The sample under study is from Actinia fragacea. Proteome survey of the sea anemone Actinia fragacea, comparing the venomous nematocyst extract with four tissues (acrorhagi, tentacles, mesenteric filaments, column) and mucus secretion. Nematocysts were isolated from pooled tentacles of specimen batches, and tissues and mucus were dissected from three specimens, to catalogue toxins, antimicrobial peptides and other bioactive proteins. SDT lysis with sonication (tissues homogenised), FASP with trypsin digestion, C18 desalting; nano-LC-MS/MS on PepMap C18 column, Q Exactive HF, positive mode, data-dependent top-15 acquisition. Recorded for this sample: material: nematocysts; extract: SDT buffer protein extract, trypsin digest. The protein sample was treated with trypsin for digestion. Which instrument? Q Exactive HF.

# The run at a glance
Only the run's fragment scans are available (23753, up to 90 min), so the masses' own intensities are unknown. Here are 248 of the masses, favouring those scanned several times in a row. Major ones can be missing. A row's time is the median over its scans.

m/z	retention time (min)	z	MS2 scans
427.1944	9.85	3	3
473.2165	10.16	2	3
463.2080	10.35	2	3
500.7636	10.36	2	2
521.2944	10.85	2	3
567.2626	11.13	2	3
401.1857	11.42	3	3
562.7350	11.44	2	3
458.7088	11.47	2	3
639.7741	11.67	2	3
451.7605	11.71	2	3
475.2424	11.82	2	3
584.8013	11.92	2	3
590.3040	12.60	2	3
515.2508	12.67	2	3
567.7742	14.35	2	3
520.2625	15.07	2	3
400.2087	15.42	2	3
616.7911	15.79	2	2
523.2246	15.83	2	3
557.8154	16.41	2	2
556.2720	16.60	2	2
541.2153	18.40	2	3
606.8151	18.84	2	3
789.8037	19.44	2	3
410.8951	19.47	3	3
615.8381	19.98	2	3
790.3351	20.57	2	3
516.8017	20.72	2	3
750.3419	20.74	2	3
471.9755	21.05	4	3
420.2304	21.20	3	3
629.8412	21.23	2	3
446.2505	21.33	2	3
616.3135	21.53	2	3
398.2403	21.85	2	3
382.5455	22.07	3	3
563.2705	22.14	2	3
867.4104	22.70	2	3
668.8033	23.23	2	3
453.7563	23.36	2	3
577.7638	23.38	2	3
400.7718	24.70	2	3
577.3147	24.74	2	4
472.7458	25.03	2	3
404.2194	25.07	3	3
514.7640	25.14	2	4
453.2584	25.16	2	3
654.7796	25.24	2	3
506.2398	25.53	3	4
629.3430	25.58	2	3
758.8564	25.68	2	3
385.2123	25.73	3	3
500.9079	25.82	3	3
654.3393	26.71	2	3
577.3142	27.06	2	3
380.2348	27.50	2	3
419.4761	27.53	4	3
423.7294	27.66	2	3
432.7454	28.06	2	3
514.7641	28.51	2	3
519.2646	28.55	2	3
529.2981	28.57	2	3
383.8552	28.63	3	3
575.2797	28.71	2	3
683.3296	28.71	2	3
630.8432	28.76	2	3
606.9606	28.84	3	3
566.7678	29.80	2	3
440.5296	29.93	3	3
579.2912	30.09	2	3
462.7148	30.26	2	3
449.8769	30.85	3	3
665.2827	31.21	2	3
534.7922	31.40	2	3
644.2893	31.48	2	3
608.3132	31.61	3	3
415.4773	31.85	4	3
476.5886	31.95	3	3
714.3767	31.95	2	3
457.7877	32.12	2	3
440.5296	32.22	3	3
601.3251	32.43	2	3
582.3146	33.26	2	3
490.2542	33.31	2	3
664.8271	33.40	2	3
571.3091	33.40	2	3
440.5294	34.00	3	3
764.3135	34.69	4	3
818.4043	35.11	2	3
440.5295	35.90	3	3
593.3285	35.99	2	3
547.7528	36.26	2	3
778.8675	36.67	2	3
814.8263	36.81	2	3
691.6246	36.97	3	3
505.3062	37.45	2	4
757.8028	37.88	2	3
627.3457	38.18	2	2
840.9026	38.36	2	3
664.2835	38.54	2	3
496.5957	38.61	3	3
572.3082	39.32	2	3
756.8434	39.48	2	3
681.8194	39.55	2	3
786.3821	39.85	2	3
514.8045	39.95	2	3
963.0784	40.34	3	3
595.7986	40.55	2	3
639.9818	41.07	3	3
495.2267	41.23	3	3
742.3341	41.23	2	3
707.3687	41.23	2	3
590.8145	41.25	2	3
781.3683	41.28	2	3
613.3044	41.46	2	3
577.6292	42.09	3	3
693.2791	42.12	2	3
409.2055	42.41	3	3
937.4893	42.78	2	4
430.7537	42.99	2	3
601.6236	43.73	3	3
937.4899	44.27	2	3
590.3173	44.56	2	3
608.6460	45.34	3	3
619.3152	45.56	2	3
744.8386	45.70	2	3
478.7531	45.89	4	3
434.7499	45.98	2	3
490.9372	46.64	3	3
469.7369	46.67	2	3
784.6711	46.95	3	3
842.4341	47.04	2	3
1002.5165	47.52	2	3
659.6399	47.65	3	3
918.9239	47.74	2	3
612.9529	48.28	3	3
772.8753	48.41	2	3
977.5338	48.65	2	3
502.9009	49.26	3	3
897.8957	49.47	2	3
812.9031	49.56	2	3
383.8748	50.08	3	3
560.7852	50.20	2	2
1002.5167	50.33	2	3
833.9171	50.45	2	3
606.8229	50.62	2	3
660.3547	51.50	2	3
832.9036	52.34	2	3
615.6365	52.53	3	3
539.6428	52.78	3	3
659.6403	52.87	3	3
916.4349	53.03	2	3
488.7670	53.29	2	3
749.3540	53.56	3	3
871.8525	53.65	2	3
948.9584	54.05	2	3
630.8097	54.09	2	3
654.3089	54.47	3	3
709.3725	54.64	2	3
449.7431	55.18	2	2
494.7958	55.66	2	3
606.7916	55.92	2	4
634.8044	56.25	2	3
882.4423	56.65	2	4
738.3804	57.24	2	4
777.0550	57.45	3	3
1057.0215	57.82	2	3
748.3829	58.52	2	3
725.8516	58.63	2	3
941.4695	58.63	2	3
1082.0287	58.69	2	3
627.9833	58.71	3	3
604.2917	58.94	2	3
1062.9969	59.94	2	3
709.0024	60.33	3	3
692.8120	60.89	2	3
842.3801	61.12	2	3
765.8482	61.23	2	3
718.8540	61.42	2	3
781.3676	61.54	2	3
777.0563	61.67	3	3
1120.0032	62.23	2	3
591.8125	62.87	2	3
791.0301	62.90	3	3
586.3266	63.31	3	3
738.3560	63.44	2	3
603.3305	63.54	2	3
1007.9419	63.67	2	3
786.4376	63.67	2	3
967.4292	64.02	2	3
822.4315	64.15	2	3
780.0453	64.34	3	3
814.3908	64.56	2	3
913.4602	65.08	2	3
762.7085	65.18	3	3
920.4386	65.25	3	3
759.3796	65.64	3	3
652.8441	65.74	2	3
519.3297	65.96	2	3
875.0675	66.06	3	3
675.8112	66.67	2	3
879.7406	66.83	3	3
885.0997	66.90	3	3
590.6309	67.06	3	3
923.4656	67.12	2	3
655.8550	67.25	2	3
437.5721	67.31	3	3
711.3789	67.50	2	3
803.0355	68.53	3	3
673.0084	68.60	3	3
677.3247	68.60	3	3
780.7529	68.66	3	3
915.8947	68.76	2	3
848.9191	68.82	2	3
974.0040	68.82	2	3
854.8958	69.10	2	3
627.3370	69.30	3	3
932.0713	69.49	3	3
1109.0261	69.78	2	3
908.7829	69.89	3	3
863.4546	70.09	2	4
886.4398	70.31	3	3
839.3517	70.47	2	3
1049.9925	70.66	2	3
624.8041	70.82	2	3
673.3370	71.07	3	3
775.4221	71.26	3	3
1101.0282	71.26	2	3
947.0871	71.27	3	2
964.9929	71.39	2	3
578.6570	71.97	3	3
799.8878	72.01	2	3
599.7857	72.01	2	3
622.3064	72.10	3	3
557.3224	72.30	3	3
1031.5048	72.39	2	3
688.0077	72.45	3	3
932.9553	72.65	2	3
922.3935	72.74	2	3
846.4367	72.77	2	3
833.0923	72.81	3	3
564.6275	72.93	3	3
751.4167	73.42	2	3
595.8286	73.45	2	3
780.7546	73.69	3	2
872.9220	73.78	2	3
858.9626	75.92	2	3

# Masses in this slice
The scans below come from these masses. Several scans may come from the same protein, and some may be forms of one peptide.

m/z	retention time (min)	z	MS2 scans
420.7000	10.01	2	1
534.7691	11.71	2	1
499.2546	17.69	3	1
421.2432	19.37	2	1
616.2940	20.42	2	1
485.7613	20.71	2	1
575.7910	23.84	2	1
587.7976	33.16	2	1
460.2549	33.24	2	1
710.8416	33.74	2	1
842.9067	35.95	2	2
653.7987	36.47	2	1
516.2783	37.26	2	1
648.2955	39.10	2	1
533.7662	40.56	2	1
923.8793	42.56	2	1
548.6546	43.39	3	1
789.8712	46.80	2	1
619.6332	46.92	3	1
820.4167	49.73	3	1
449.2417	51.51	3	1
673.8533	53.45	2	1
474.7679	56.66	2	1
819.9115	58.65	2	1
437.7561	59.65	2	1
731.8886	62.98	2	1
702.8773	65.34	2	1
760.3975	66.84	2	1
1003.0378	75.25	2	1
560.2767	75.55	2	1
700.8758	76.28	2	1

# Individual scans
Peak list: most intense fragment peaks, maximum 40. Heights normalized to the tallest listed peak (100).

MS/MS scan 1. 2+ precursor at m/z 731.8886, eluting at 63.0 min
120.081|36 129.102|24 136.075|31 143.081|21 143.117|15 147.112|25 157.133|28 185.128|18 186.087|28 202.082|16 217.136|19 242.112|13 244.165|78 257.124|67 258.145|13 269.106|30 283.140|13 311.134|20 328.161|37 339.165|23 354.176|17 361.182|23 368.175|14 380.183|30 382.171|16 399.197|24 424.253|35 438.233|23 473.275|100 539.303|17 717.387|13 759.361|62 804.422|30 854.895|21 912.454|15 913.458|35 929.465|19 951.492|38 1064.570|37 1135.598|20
Proposed peptides:
  AANAALFSWSTVPK (99%)
Matched peaks: 147.112: y1; 244.165: y2; 717.387: y6; 804.422: y7; 951.492: y8; 1064.570: y9; 143.081: b2; 257.124: b3; 328.161: b4; 399.197: b5; 129.102: y1-H2O; 311.134: b4-NH3; 382.171: b5-NH3; 157.133: int. AL-CO; 185.128: int. AL; 186.087: int. AN; 120.081: imm F

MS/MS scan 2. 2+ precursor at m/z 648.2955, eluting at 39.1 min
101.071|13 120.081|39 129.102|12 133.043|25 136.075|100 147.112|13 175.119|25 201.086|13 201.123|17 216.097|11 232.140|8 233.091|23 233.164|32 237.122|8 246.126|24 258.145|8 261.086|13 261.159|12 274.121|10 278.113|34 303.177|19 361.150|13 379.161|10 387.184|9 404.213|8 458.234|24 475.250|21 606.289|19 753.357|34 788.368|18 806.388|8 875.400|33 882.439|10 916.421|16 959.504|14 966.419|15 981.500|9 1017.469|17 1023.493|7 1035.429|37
Proposed peptides:
  FLC(cam)SGC(cam)LPEGR (99%)
Matched peaks: 175.119: y1; 232.140: y2; 458.234: y4; 788.368: y7; 875.400: y8; 1035.429: y9; 261.159: b2; 233.164: a2; 361.150: int. LC(cam)S; 120.081: imm F; 133.043: imm C(cam)

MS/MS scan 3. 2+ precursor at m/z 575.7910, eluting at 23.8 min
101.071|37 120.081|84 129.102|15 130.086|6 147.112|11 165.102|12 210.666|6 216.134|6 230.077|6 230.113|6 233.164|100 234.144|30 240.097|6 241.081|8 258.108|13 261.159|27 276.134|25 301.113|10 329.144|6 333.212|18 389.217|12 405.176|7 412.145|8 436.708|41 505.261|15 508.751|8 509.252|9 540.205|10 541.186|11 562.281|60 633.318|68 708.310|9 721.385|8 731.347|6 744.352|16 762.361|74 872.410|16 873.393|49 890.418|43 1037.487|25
Proposed peptides:
  IFQEAGGDVSK (99%)
Matched peaks: 147.112: y1; 234.144: y2; 333.212: y3; 505.261: y5; 562.281: y6; 633.318: y7; 762.361: y8; 890.418: y9; 1037.487: y10; 261.159: b2; 389.217: b3; 129.102: y1-H2O; 130.086: y1-NH3; 216.134: y2-H2O; 744.352: y8-H2O; 872.410: y9-H2O; 873.393: y9-NH3; 436.708: y9-H2O++; 233.164: a2; 230.077: int. GGD; 230.113: int. QE-CO; 240.097: int. QE-H2O; 258.108: int. QE; 276.134: int. FQ; 301.113: int. AGGD; 329.144: int. QEA; 405.176: int. FQE; 101.071: imm Q; 120.081: imm F

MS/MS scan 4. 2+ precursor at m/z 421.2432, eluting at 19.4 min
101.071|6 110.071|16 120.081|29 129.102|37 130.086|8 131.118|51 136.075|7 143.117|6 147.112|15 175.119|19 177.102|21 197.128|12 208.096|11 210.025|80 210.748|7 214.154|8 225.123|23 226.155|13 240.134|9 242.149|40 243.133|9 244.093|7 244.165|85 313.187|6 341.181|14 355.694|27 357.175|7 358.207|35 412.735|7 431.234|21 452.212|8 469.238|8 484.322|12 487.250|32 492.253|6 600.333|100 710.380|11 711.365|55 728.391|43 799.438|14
Proposed peptides:
  IQIENPK (99%)
Matched peaks: 147.112: y1; 244.165: y2; 358.207: y3; 487.250: y4; 600.333: y5; 728.391: y6; 242.149: b2; 129.102: y1-H2O; 130.086: y1-NH3; 226.155: y2-H2O; 341.181: y3-NH3; 469.238: y4-H2O; 710.380: y6-H2O; 711.365: y6-NH3; 355.694: y6-H2O++; 225.123: b2-NH3; 214.154: a2; 243.133: int. IE; 244.093: int. EN; 357.175: int. IEN; 101.071: imm Q

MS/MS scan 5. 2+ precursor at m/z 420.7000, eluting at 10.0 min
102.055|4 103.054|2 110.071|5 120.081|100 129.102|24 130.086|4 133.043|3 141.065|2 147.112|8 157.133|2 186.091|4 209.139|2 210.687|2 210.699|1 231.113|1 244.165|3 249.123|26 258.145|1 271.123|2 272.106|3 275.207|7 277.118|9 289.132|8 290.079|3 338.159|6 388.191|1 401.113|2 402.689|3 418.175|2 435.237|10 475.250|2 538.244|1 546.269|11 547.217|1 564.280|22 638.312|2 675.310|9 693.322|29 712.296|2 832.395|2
Proposed peptides:
  FTC(cam)GVEK (40%)
Matched peaks: 147.112: y1; 693.322: y6; 249.123: b2; 129.102: y1-H2O; 130.086: y1-NH3; 258.145: y2-H2O; 675.310: y6-H2O; 338.159: y6-H2O++; 231.113: b2-H2O; 418.175: int. TC(cam)GV; 102.055: imm E; 120.081: imm F; 133.043: imm C(cam)

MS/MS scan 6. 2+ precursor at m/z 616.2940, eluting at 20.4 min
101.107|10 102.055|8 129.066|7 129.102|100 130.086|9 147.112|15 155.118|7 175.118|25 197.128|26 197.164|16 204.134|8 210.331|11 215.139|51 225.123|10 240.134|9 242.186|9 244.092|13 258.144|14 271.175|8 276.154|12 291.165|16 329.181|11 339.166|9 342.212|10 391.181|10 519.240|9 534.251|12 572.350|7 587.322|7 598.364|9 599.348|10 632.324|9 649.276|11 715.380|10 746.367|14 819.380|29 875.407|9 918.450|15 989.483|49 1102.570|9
Proposed peptides:
  EINENLQDEK (99%)
Matched peaks: 147.112: y1; 276.154: y2; 391.181: y3; 519.240: y4; 632.324: y5; 746.367: y6; 875.407: y7; 129.102: y1-H2O; 130.086: y1-NH3; 258.144: y2-H2O; 225.123: b2-H2O; 339.166: b3-H2O; 102.055: a1; 215.139: a2; 329.181: a3; 101.107: imm K
Probable co-eluting peptide: KIAVGIDNESGK/2 at m/z 615.84, with 204.134: y2; 242.186: b2; 291.165: y3; 534.251: y5; 649.276: y6; 819.380: y8; 918.450: y9; 989.483: y10; 1102.570: y11

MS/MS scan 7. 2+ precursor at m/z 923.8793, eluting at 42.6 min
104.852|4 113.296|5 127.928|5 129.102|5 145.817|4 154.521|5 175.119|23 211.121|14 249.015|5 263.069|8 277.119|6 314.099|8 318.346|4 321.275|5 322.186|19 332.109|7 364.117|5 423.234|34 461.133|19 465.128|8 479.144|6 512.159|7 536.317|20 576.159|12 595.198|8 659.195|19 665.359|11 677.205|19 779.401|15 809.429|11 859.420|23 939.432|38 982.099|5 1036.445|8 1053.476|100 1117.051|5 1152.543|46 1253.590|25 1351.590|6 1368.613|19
Proposed peptides:
  ESDM(ox)DTVNC(cam)NEITFR (99%)
Matched peaks: 175.119: y1; 322.186: y2; 423.234: y3; 536.317: y4; 665.359: y5; 779.401: y6; 939.432: y7; 1053.476: y8; 1152.543: y9; 1253.590: y10; 1368.613: y11; 332.109: b3; 479.144: b4; 1036.445: y8-NH3; 1351.590: y11-NH3; 314.099: b3-H2O; 461.133: b4-H2O; 576.159: b5-H2O; 677.205: b6-H2O; 263.069: int. DM(ox); 364.117: int. M(ox)DT; 465.128: int. SDM(ox)D

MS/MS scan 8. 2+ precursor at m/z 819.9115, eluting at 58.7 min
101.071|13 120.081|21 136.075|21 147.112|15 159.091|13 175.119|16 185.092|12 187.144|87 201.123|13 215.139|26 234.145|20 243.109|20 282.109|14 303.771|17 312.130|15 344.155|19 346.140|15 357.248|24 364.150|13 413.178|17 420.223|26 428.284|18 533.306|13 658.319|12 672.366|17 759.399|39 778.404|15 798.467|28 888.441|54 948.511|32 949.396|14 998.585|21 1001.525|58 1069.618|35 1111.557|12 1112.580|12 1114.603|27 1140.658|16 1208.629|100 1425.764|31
Proposed peptides:
  GANSTPYGLSASIWSK (99%)
Matched peaks: 147.112: y1; 234.145: y2; 420.223: y3; 533.306: y4; 778.404: y7; 948.511: y9; 1208.629: y11; 243.109: b3; 312.130: b4-H2O; 413.178: b5-H2O; 101.071: a2; 136.075: imm Y; 159.091: imm W

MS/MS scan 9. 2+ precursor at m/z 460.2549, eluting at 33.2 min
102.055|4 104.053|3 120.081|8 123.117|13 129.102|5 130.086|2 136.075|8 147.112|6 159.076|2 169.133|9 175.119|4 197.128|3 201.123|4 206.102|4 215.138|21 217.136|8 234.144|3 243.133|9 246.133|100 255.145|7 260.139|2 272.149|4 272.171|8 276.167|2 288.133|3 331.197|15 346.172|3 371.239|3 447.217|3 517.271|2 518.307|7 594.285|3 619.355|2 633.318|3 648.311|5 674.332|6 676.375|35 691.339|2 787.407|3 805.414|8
Proposed peptides:
  LEGTFVPR as its M+1 isotope (99%)
Matched peaks: 175.119: y1; 272.171: y2; 371.239: y3; 518.307: y4; 619.355: y5; 676.375: y6; 805.414: y7; 243.133: b2; 255.145: y2-NH3; 787.407: y7-H2O; 215.138: a2; 102.055: imm E; 120.081: imm F

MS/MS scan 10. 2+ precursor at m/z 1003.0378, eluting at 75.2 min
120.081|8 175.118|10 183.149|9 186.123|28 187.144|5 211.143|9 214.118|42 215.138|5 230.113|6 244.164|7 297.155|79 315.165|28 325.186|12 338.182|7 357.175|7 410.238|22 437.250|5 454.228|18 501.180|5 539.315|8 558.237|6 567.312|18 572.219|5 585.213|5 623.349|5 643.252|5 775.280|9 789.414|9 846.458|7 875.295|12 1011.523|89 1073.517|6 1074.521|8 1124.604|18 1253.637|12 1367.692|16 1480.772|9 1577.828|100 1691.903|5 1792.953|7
Proposed peptides:
  NVTLPLNELPSGFSVVYR (99%)
Matched peaks: 175.118: y1; 338.182: y2; 437.250: y3; 623.349: y5; 1011.523: y9; 1124.604: y10; 1367.692: y12; 1480.772: y13; 1577.828: y14; 789.414: y14++; 214.118: b2; 315.165: b3; 297.155: b3-H2O; 410.238: b4-H2O; 186.123: a2; 183.149: int. LP-CO; 187.144: int. TL-CO; 211.143: int. LP; 215.138: int. TL; 325.186: int. PLN; 357.175: int. LNE; 454.228: int. PLNE; 567.312: int. PLNEL; 120.081: imm F

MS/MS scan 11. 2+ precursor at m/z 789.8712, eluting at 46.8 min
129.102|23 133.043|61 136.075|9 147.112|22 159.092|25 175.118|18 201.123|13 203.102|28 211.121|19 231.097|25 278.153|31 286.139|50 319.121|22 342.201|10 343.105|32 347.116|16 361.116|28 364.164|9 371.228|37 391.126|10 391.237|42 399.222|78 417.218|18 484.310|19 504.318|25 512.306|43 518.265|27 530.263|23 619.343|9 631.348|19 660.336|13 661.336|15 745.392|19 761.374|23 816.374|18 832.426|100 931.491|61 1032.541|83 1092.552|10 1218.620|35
Proposed peptides:
  EAC(cam)WTVSNITAGNR (99%)
Matched peaks: 175.118: y1; 417.218: y4; 518.265: y5; 631.348: y6; 745.392: y7; 832.426: y8; 931.491: y9; 1032.541: y10; 1218.620: y11; 361.116: b3; 343.105: b3-H2O; 133.043: imm C(cam); 159.092: imm W

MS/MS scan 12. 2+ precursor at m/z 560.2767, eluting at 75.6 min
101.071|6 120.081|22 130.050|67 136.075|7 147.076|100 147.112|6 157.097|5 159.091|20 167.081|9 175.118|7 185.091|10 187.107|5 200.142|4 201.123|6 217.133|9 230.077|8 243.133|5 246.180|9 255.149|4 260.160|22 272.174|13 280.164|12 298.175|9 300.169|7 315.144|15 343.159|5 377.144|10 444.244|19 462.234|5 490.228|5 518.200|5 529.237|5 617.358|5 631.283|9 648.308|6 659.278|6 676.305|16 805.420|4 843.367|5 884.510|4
Proposed peptides:
  WLDNFPSLQ (99%)
Matched peaks: 147.076: y1; 260.160: y2; 444.244: y4; 300.169: b2; 529.237: b4; 676.305: b5; 130.050: y1-NH3; 243.133: y2-NH3; 659.278: b5-NH3; 843.367: b7-NH3; 272.174: a2; 648.308: a5; 157.097: int. PS-CO; 167.081: int. PS-H2O; 185.091: int. PS; 201.123: int. SL; 230.077: int. DN; 280.164: int. PSL-H2O; 298.175: int. PSL; 343.159: int. LDN; 377.144: int. DNF; 490.228: int. LDNF; 101.071: imm Q; 120.081: imm F; 159.091: imm W

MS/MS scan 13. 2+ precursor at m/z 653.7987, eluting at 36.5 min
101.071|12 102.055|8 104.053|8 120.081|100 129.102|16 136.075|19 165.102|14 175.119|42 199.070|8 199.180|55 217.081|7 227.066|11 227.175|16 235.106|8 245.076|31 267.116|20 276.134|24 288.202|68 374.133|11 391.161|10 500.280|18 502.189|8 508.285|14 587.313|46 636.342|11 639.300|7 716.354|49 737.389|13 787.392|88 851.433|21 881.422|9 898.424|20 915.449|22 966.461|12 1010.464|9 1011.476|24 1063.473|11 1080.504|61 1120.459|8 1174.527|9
Proposed peptides:
  EDFQAESPDLR (99%)
Matched peaks: 175.119: y1; 288.202: y2; 500.280: y4; 587.313: y5; 716.354: y6; 787.392: y7; 915.449: y8; 245.076: b2; 898.424: y8-NH3; 227.066: b2-H2O; 374.133: b3-H2O; 502.189: b4-H2O; 102.055: a1; 217.081: a2; 276.134: int. FQ; 391.161: int. DFQ; 101.071: imm Q; 120.081: imm F

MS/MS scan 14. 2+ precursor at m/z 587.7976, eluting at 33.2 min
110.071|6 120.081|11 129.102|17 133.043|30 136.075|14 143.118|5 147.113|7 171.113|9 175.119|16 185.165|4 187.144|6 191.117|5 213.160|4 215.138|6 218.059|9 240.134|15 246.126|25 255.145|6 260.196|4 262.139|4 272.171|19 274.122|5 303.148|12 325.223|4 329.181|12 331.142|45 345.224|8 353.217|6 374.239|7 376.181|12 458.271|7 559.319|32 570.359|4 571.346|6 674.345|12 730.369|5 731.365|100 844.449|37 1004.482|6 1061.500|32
Proposed peptides:
  IGC(cam)IGDTSVPR (99%)
Matched peaks: 175.119: y1; 272.171: y2; 458.271: y4; 559.319: y5; 674.345: y6; 731.365: y7; 844.449: y8; 1004.482: y9; 1061.500: y10; 171.113: b2; 331.142: b3; 255.145: y2-NH3; 143.118: a2; 303.148: a3; 218.059: int. GC(cam); 246.126: int. C(cam)I-CO; 274.122: int. C(cam)I; 133.043: imm C(cam)

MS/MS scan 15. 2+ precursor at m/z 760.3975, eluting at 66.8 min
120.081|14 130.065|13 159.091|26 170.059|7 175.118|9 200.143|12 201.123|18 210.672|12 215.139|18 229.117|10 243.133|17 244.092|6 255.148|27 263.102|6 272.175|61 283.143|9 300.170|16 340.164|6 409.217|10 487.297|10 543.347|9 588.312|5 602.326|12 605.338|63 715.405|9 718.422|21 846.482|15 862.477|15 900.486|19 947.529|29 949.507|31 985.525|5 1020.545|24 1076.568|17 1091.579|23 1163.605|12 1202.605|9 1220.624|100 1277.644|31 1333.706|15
Proposed peptides:
  IEGEAASFLDQIAR (90%)
Matched peaks: 175.118: y1; 487.297: y4; 602.326: y5; 715.405: y6; 862.477: y7; 949.507: y8; 1020.545: y9; 1091.579: y10; 1220.624: y11; 1277.644: y12; 243.133: b2; 1202.605: y11-H2O; 215.139: a2; 201.123: int. LD-CO; 229.117: int. LD; 244.092: int. DQ; 120.081: imm F
Probable co-eluting peptide: WLGSETQLPVSFR/2 at m/z 760.40, with 300.170: b2; 409.217: y3; 605.338: y5; 718.422: y6; 846.482: y7; 947.529: y8; 1076.568: y9; 1163.605: y10; 1333.706: y12

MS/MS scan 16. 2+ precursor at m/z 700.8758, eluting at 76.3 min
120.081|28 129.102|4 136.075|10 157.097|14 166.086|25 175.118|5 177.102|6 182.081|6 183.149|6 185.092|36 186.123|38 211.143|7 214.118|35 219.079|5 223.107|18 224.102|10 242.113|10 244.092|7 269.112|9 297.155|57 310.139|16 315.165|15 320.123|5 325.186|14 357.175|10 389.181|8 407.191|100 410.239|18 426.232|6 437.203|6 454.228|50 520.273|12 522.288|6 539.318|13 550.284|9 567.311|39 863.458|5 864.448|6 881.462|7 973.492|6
Against scan 10, this peptide measures about 604.32 Da lighter. Recurring here: scan 10's b2 and b3. Moved by the same mass: that scan's y9 to 407.191 (y4 here), y10 to 520.273 (y5 here), y14 to 973.492 (y9 here).
Proposed peptides:
  NVTLPLNELPSGF (99%)
Matched peaks: 166.086: y1; 223.107: y2; 310.139: y3; 407.191: y4; 520.273: y5; 973.492: y9; 214.118: b2; 315.165: b3; 881.462: b8; 389.181: y4-H2O; 297.155: b3-H2O; 410.239: b4-H2O; 863.458: b8-H2O; 864.448: b8-NH3; 186.123: a2; 157.097: int. PS-CO; 183.149: int. LP-CO; 185.092: int. PS; 211.143: int. LP; 224.102: int. PSG-H2O; 242.113: int. PSG; 244.092: int. NE; 325.186: int. PLN; 357.175: int. LNE; 454.228: int. PLNE; 567.311: int. PLNEL; 120.081: imm F

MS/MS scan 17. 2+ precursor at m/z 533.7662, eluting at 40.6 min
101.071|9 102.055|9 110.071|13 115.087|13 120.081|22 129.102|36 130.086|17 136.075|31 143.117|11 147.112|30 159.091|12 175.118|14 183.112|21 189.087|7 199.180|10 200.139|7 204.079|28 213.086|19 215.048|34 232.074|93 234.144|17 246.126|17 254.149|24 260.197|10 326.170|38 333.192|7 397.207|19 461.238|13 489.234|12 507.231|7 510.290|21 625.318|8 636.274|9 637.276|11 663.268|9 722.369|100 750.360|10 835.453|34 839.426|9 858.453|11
Proposed peptides:
  AC(cam)LPDLYSK (99%)
Matched peaks: 147.112: y1; 234.144: y2; 397.207: y3; 510.290: y4; 625.318: y5; 722.369: y6; 835.453: y7; 232.074: b2; 129.102: y1-H2O; 130.086: y1-NH3; 204.079: a2; 213.086: int. PD; 326.170: int. LPD; 489.234: int. PDLY; 136.075: imm Y

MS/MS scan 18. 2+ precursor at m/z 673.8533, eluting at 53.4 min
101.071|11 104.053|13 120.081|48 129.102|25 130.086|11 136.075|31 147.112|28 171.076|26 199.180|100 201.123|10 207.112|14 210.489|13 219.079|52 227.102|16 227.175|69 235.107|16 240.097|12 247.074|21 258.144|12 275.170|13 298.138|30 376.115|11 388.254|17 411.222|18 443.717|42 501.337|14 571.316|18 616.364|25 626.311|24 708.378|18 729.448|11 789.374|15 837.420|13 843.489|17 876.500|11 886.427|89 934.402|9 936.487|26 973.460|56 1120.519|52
Proposed peptides:
  PEAIVEHPEAVR (90%)
Matched peaks: 571.316: y5; 708.378: y6; 837.420: y7; 936.487: y8; 227.102: b2; 298.138: b3; 411.222: b4

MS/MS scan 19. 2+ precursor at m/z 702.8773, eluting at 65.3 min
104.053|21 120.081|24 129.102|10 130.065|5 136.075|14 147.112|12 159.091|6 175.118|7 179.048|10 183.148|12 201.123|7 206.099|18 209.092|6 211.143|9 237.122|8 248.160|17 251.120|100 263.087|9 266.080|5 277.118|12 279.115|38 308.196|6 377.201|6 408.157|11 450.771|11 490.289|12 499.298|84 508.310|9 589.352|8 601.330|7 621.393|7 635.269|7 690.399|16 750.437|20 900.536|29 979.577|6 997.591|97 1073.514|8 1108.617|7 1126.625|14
Proposed peptides:
  MFEPPLTVIETK (99%)
Matched peaks: 147.112: y1; 248.160: y2; 377.201: y3; 490.289: y4; 589.352: y5; 690.399: y6; 900.536: y8; 450.771: y8++; 997.591: y9; 499.298: y9++; 1126.625: y10; 279.115: b2; 408.157: b3; 129.102: y1-H2O; 979.577: y9-H2O; 1108.617: y10-H2O; 251.120: a2; 183.148: int. PL-CO; 201.123: int. TV; 211.143: int. PL; 277.118: int. FE; 308.196: int. PPL; 508.310: int. PPLTV; 621.393: int. PPLTVI; 104.053: imm M; 120.081: imm F

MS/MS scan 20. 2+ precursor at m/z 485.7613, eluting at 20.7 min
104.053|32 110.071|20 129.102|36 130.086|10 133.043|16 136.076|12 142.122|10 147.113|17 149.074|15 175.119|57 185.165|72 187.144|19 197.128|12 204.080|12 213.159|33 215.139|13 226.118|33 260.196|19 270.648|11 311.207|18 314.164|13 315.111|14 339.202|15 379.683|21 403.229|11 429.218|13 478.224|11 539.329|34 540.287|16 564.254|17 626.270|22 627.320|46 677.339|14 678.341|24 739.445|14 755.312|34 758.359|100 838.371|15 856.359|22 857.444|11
Proposed peptides:
  LVMSHLDR (99%)
Matched peaks: 175.119: y1; 403.229: y3; 540.287: y4; 270.648: y4++; 627.320: y5; 314.164: y5++; 758.359: y6; 379.683: y6++; 429.218: y7++; 213.159: b2; 185.165: a2; 104.053: imm M; 110.071: imm H

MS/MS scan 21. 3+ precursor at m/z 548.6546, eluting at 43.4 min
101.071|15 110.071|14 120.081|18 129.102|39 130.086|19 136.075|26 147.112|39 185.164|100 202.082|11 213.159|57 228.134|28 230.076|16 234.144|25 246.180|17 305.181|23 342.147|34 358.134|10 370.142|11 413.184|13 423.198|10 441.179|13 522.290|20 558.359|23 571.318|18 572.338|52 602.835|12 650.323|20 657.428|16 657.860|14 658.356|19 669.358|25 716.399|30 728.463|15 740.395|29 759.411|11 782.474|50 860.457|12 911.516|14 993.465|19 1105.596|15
Proposed peptides:
  VLVQVGHEPLPAVASK (99%)
Matched peaks: 147.112: y1; 234.144: y2; 305.181: y3; 572.338: y6; 782.474: y8; 911.516: y9; 1105.596: y11; 602.835: y12++; 716.399: y14++; 213.159: b2; 129.102: y1-H2O; 130.086: y1-NH3; 657.860: y13-H2O++; 658.356: y13-NH3++; 185.164: a2; 228.134: int. VQ; 423.198: int. VGHE; 101.071: imm Q; 110.071: imm H

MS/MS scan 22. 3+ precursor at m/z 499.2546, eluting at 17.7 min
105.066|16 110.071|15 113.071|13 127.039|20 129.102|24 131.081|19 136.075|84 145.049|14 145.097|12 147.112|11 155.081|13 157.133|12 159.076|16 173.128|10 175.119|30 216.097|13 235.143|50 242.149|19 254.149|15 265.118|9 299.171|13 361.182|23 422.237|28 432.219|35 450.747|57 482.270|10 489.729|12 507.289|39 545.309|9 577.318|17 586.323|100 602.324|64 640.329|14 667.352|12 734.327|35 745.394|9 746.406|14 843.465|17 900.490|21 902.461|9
Proposed peptides: unassigned

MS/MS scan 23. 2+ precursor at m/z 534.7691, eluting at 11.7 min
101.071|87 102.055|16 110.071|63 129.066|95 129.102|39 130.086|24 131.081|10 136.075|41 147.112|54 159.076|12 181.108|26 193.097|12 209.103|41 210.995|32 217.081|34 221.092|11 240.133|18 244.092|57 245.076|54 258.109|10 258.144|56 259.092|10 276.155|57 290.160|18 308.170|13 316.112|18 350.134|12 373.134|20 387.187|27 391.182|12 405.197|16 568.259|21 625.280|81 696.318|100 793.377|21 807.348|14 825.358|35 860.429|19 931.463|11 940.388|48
Proposed peptides:
  HAVQELDEK (99%)
Matched peaks: 147.112: y1; 276.155: y2; 391.182: y3; 860.429: y7; 931.463: y8; 209.103: b2; 308.170: b3; 793.377: b7; 129.102: y1-H2O; 130.086: y1-NH3; 258.144: y2-H2O; 290.160: b3-H2O; 181.108: a2; 101.071: imm Q; 102.055: imm E; 110.071: imm H
Probable co-eluting peptide: GADEAGYEEK/2 at m/z 534.73, with 129.066: b2; 244.092: b3; 373.134: b4; 405.197: y3; 568.259: y4; 625.280: y5; 696.318: y6; 825.358: y7; 940.388: y8

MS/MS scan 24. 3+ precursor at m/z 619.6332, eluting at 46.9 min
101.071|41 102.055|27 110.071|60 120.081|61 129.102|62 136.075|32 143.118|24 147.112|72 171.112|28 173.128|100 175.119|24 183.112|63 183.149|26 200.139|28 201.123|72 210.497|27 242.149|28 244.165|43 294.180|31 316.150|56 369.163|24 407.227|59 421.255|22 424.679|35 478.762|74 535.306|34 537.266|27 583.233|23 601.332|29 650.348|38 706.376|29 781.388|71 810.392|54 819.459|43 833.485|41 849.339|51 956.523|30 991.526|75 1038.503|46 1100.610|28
Proposed peptides: unknown

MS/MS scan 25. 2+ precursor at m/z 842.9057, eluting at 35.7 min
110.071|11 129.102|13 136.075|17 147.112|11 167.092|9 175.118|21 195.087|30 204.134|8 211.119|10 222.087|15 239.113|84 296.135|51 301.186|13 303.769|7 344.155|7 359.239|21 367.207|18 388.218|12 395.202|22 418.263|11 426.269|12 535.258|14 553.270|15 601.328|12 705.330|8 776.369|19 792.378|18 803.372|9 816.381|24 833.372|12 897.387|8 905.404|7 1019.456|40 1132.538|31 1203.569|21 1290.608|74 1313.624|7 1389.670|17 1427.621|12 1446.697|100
Proposed peptides:
  THGVSAINEAAC(cam)DIAR (99%)
Matched peaks: 175.118: y1; 359.239: y3; 705.330: y6; 776.369: y7; 905.404: y8; 1019.456: y9; 1132.538: y10; 1203.569: y11; 1290.608: y12; 1389.670: y13; 1446.697: y14; 792.378: y15++; 239.113: b2; 296.135: b3; 395.202: b4; 553.270: b6; 535.258: b6-H2O; 211.119: a2; 367.207: a4; 167.092: int. HG-CO; 195.087: int. HG; 110.071: imm H

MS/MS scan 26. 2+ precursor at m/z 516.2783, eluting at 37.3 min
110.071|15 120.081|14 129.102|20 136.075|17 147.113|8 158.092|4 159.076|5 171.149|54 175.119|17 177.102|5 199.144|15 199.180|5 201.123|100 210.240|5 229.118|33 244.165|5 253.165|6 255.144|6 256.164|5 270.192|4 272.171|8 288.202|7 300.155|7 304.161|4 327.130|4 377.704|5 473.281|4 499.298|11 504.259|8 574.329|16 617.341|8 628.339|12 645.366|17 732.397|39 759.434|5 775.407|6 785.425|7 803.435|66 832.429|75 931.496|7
Proposed peptides:
  DIASATNALR (99%)
Matched peaks: 175.119: y1; 288.202: y2; 473.281: y4; 574.329: y5; 645.366: y6; 732.397: y7; 803.435: y8; 229.118: b2; 300.155: b3; 158.092: y1-NH3; 270.192: y2-H2O; 628.339: y6-NH3; 785.425: y8-H2O; 201.123: a2; 159.076: int. AS

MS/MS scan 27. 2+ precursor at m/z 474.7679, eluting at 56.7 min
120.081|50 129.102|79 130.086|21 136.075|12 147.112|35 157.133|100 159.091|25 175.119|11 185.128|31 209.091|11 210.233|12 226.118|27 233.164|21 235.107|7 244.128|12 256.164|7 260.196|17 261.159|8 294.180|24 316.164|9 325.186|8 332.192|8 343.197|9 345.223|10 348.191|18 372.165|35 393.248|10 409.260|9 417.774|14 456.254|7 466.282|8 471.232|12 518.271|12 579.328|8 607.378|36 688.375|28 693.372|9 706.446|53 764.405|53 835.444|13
Proposed peptides: no confident match

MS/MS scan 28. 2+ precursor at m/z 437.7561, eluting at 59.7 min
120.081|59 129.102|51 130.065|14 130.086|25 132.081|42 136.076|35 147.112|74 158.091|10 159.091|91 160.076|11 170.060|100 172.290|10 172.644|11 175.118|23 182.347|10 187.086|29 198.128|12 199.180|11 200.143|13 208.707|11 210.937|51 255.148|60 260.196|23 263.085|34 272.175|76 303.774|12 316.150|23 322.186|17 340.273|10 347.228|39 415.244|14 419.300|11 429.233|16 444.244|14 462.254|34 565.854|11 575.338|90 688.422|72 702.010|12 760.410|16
Proposed peptides:
  WILDSLK (99%)
Matched peaks: 147.112: y1; 260.196: y2; 347.228: y3; 462.254: y4; 575.338: y5; 688.422: y6; 129.102: y1-H2O; 130.086: y1-NH3; 444.244: y4-H2O; 272.175: a2; 316.150: int. LDS; 429.233: int. ILDS; 159.091: imm W

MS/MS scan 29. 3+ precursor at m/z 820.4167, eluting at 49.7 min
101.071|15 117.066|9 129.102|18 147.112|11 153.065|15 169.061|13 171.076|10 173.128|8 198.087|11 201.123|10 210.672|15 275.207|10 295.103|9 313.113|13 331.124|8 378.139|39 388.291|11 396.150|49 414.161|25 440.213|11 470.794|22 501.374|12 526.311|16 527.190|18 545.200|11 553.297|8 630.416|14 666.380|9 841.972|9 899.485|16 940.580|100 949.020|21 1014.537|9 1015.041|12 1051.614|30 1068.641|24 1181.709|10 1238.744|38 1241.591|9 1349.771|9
Proposed peptides:
  EGGSTMVDNTTQGIQPNVEILKK (99%)
Matched peaks: 147.112: y1; 275.207: y2; 388.291: y3; 501.374: y4; 630.416: y5; 940.580: y8; 470.794: y8++; 1068.641: y9; 1238.744: y11; 841.972: y15++; 899.485: y16++; 949.020: y17++; 1014.537: y18++; 331.124: b4; 129.102: y1-H2O; 1051.614: y9-NH3; 526.311: y9-NH3++; 1349.771: y12-NH3; 169.061: b2-H2O; 313.113: b4-H2O; 414.161: b5-H2O; 545.200: b6-H2O; 440.213: int. PNVE; 553.297: int. PNVEI; 666.380: int. PNVEIL; 101.071: imm Q; 1015.041: y18++ isotope

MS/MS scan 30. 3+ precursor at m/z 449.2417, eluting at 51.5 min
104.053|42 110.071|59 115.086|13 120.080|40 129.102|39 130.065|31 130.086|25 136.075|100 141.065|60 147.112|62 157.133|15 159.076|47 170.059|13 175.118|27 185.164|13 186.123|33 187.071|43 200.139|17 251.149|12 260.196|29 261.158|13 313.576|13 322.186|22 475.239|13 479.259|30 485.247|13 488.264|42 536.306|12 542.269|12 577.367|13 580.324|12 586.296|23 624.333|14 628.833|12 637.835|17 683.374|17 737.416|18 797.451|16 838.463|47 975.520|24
Proposed peptides:
  ADALHTLNSYLK (99%)
Matched peaks: 147.112: y1; 260.196: y2; 624.333: y5; 737.416: y6; 838.463: y7; 975.520: y8; 488.264: y8++; 580.324: y10++; 637.835: y11++; 187.071: b2; 129.102: y1-H2O; 130.086: y1-NH3; 479.259: y8-H2O++; 628.833: y11-H2O++; 159.076: a2; 251.149: int. LH; 322.186: int. ALH; 110.071: imm H; 136.075: imm Y

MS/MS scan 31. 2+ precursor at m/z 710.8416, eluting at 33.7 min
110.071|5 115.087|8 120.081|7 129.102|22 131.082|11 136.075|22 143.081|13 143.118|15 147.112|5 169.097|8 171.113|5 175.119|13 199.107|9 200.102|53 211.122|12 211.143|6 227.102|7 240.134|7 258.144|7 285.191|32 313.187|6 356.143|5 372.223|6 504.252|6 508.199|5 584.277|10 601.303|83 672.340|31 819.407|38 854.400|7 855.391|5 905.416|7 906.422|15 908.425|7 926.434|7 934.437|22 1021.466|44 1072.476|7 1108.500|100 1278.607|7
Proposed peptides:
  AAGLSSDFAPNSQR (99%)
Matched peaks: 175.119: y1; 504.252: y4; 601.303: y5; 672.340: y6; 819.407: y7; 934.437: y8; 1021.466: y9; 1108.500: y10; 1278.607: y12; 143.081: b2; 200.102: b3; 313.187: b4; 115.087: a2; 285.191: a4; 143.118: int. GL-CO; 169.097: int. AP; 171.113: int. GL; 240.134: int. GLS-H2O; 258.144: int. GLS; 120.081: imm F

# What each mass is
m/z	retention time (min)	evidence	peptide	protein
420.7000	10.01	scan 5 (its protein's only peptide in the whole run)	FTC(cam)GVEK (only a guess)	ATP-dependent DNA helicase PIF1 (A0A6P8HIU7), if the peptide is right (rests on one peptide)
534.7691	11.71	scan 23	HAVQELDEK	Proteasome activator complex subunit 3-like (A0A6P8IJ42)
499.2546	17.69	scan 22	unlabelled	-
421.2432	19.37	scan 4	IQIENPK	Phosphotriesterase-related protein-like (A0A6P8H7Q8)
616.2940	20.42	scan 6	EINENLQDEK	Uncharacterized protein LOC116294391 (A0A6P8HNA2)
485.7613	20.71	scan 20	LVMSHLDR	Phosphotriesterase-related protein-like (A0A6P8H7Q8)
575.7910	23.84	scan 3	IFQEAGGDVSK	Phosphotriesterase-related protein-like (A0A6P8H7Q8)
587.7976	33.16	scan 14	IGC(cam)IGDTSVPR	Uncharacterized protein LOC116300962 (A0A6P8IGE0)
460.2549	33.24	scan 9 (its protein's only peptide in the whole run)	LEGTFVPR as its M+1 isotope	U1 small nuclear ribonucleoprotein A-like isoform X1 (A0A6P8J5F7) (rests on one peptide)
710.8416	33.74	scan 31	AAGLSSDFAPNSQR	Uncharacterized protein LOC116300962 (A0A6P8IGE0)
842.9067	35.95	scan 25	THGVSAINEAAC(cam)DIAR	Betaine--homocysteine S-methyltransferase 1-like (A0A6P8HSE7)
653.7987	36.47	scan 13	EDFQAESPDLR	Uncharacterized protein LOC116294391 (A0A6P8HNA2)
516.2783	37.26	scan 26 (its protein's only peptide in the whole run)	DIASATNALR	U1 small nuclear ribonucleoprotein A-like isoform X1 (A0A6P8J5F7) (rests on one peptide)
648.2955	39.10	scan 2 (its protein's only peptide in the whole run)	FLC(cam)SGC(cam)LPEGR	Uncharacterized protein LOC116308656 (A0A6P8JF41) (rests on one peptide)
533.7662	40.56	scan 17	AC(cam)LPDLYSK	Aminoacyl tRNA synthase complex-interacting multifunctional protein 2-like (A0A6P8HPA5)
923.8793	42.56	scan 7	ESDM(ox)DTVNC(cam)NEITFR	Phosphotriesterase-related protein-like (A0A6P8H7Q8)
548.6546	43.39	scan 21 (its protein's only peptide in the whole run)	VLVQVGHEPLPAVASK	Mitochondrial carrier homolog 2-like (A0A6P8HDF0) (rests on one peptide)
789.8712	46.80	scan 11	EAC(cam)WTVSNITAGNR	Importin subunit alpha (A0A6P8IKF9)
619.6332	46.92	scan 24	unlabelled	-
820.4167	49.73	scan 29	EGGSTMVDNTTQGIQPNVEILKK	Phosphotriesterase-related protein-like (A0A6P8H7Q8)
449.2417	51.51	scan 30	ADALHTLNSYLK	Aminoacyl tRNA synthase complex-interacting multifunctional protein 2-like (A0A6P8HPA5)
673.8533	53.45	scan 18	PEAIVEHPEAVR	Betaine--homocysteine S-methyltransferase 1-like (A0A6P8HSE7)
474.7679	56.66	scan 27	unlabelled	-
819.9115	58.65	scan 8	GANSTPYGLSASIWSK	2-aminomuconic semialdehyde dehydrogenase-like (A0A6P8IC17)
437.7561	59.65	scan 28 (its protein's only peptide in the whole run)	WILDSLK	EF-hand domain-containing family member C2 (A0A6P8HQB4) (rests on one peptide)
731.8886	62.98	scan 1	AANAALFSWSTVPK	2-aminomuconic semialdehyde dehydrogenase-like (A0A6P8IC17)
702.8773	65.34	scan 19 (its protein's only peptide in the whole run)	MFEPPLTVIETK	Calsequestrin (A0A6P8I4Q8) (rests on one peptide)
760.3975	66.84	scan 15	IEGEAASFLDQIAR	Proteasome activator complex subunit 3-like (A0A6P8IJ42)
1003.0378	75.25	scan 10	NVTLPLNELPSGFSVVYR	Uncharacterized protein LOC116294391 (A0A6P8HNA2)
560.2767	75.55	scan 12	WLDNFPSLQ	Aminoacyl tRNA synthase complex-interacting multifunctional protein 2-like (A0A6P8HPA5)
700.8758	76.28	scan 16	NVTLPLNELPSGF	Uncharacterized protein LOC116294391 (A0A6P8HNA2)

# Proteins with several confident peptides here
- Scans 1 and 8: 2 peptides of 2-aminomuconic semialdehyde dehydrogenase-like (LOC116300270, A0A6P8IC17, Actinia tenebrosa). These scans cover residues 61-74 and 398-413 of its 474 residues.
- Scans 3, 4, 7, 20 and 29: 5 peptides of Phosphotriesterase-related protein-like (LOC116288814, A0A6P8H7Q8, Actinia tenebrosa). These scans cover residues 41-55, 91-113, 216-234 and 338-344 of its 350 residues.
- Scans 6, 10, 13 and 16: 4 peptides of Uncharacterized protein LOC116294391 (LOC116294391, A0A6P8HNA2, Actinia tenebrosa). These scans cover residues 333-342, 490-507 and 536-546 of its 606 residues.
- Scans 9 and 26: 2 peptides of U1 small nuclear ribonucleoprotein A-like isoform X1 (LOC116308596, A0A6P8J5F7, Actinia tenebrosa). These scans cover residues 58-67 and 94-101 of its 246 residues.
- Scans 12, 17 and 30: 3 peptides of Aminoacyl tRNA synthase complex-interacting multifunctional protein 2-like (LOC116291461, A0A6P8HPA5, Actinia tenebrosa). These scans cover residues 201-209, 238-249 and 286-294 of its 294 residues.
- Scans 14 and 31: 2 peptides of Uncharacterized protein LOC116300962 (LOC116300962, A0A6P8IGE0, Actinia tenebrosa). These scans cover residues 192-205 and 325-335 of its 391 residues.
- Scans 15 and 23: 2 peptides of Proteasome activator complex subunit 3-like (LOC116301822, A0A6P8IJ42, Actinia tenebrosa). These scans cover residues 155-168 and 191-199 of its 241 residues.
- Scans 18 and 25: 2 peptides of Betaine--homocysteine S-methyltransferase 1-like (LOC116294619, A0A6P8HSE7, Actinia tenebrosa). These scans cover residues 40-51 and 87-102 of its 404 residues.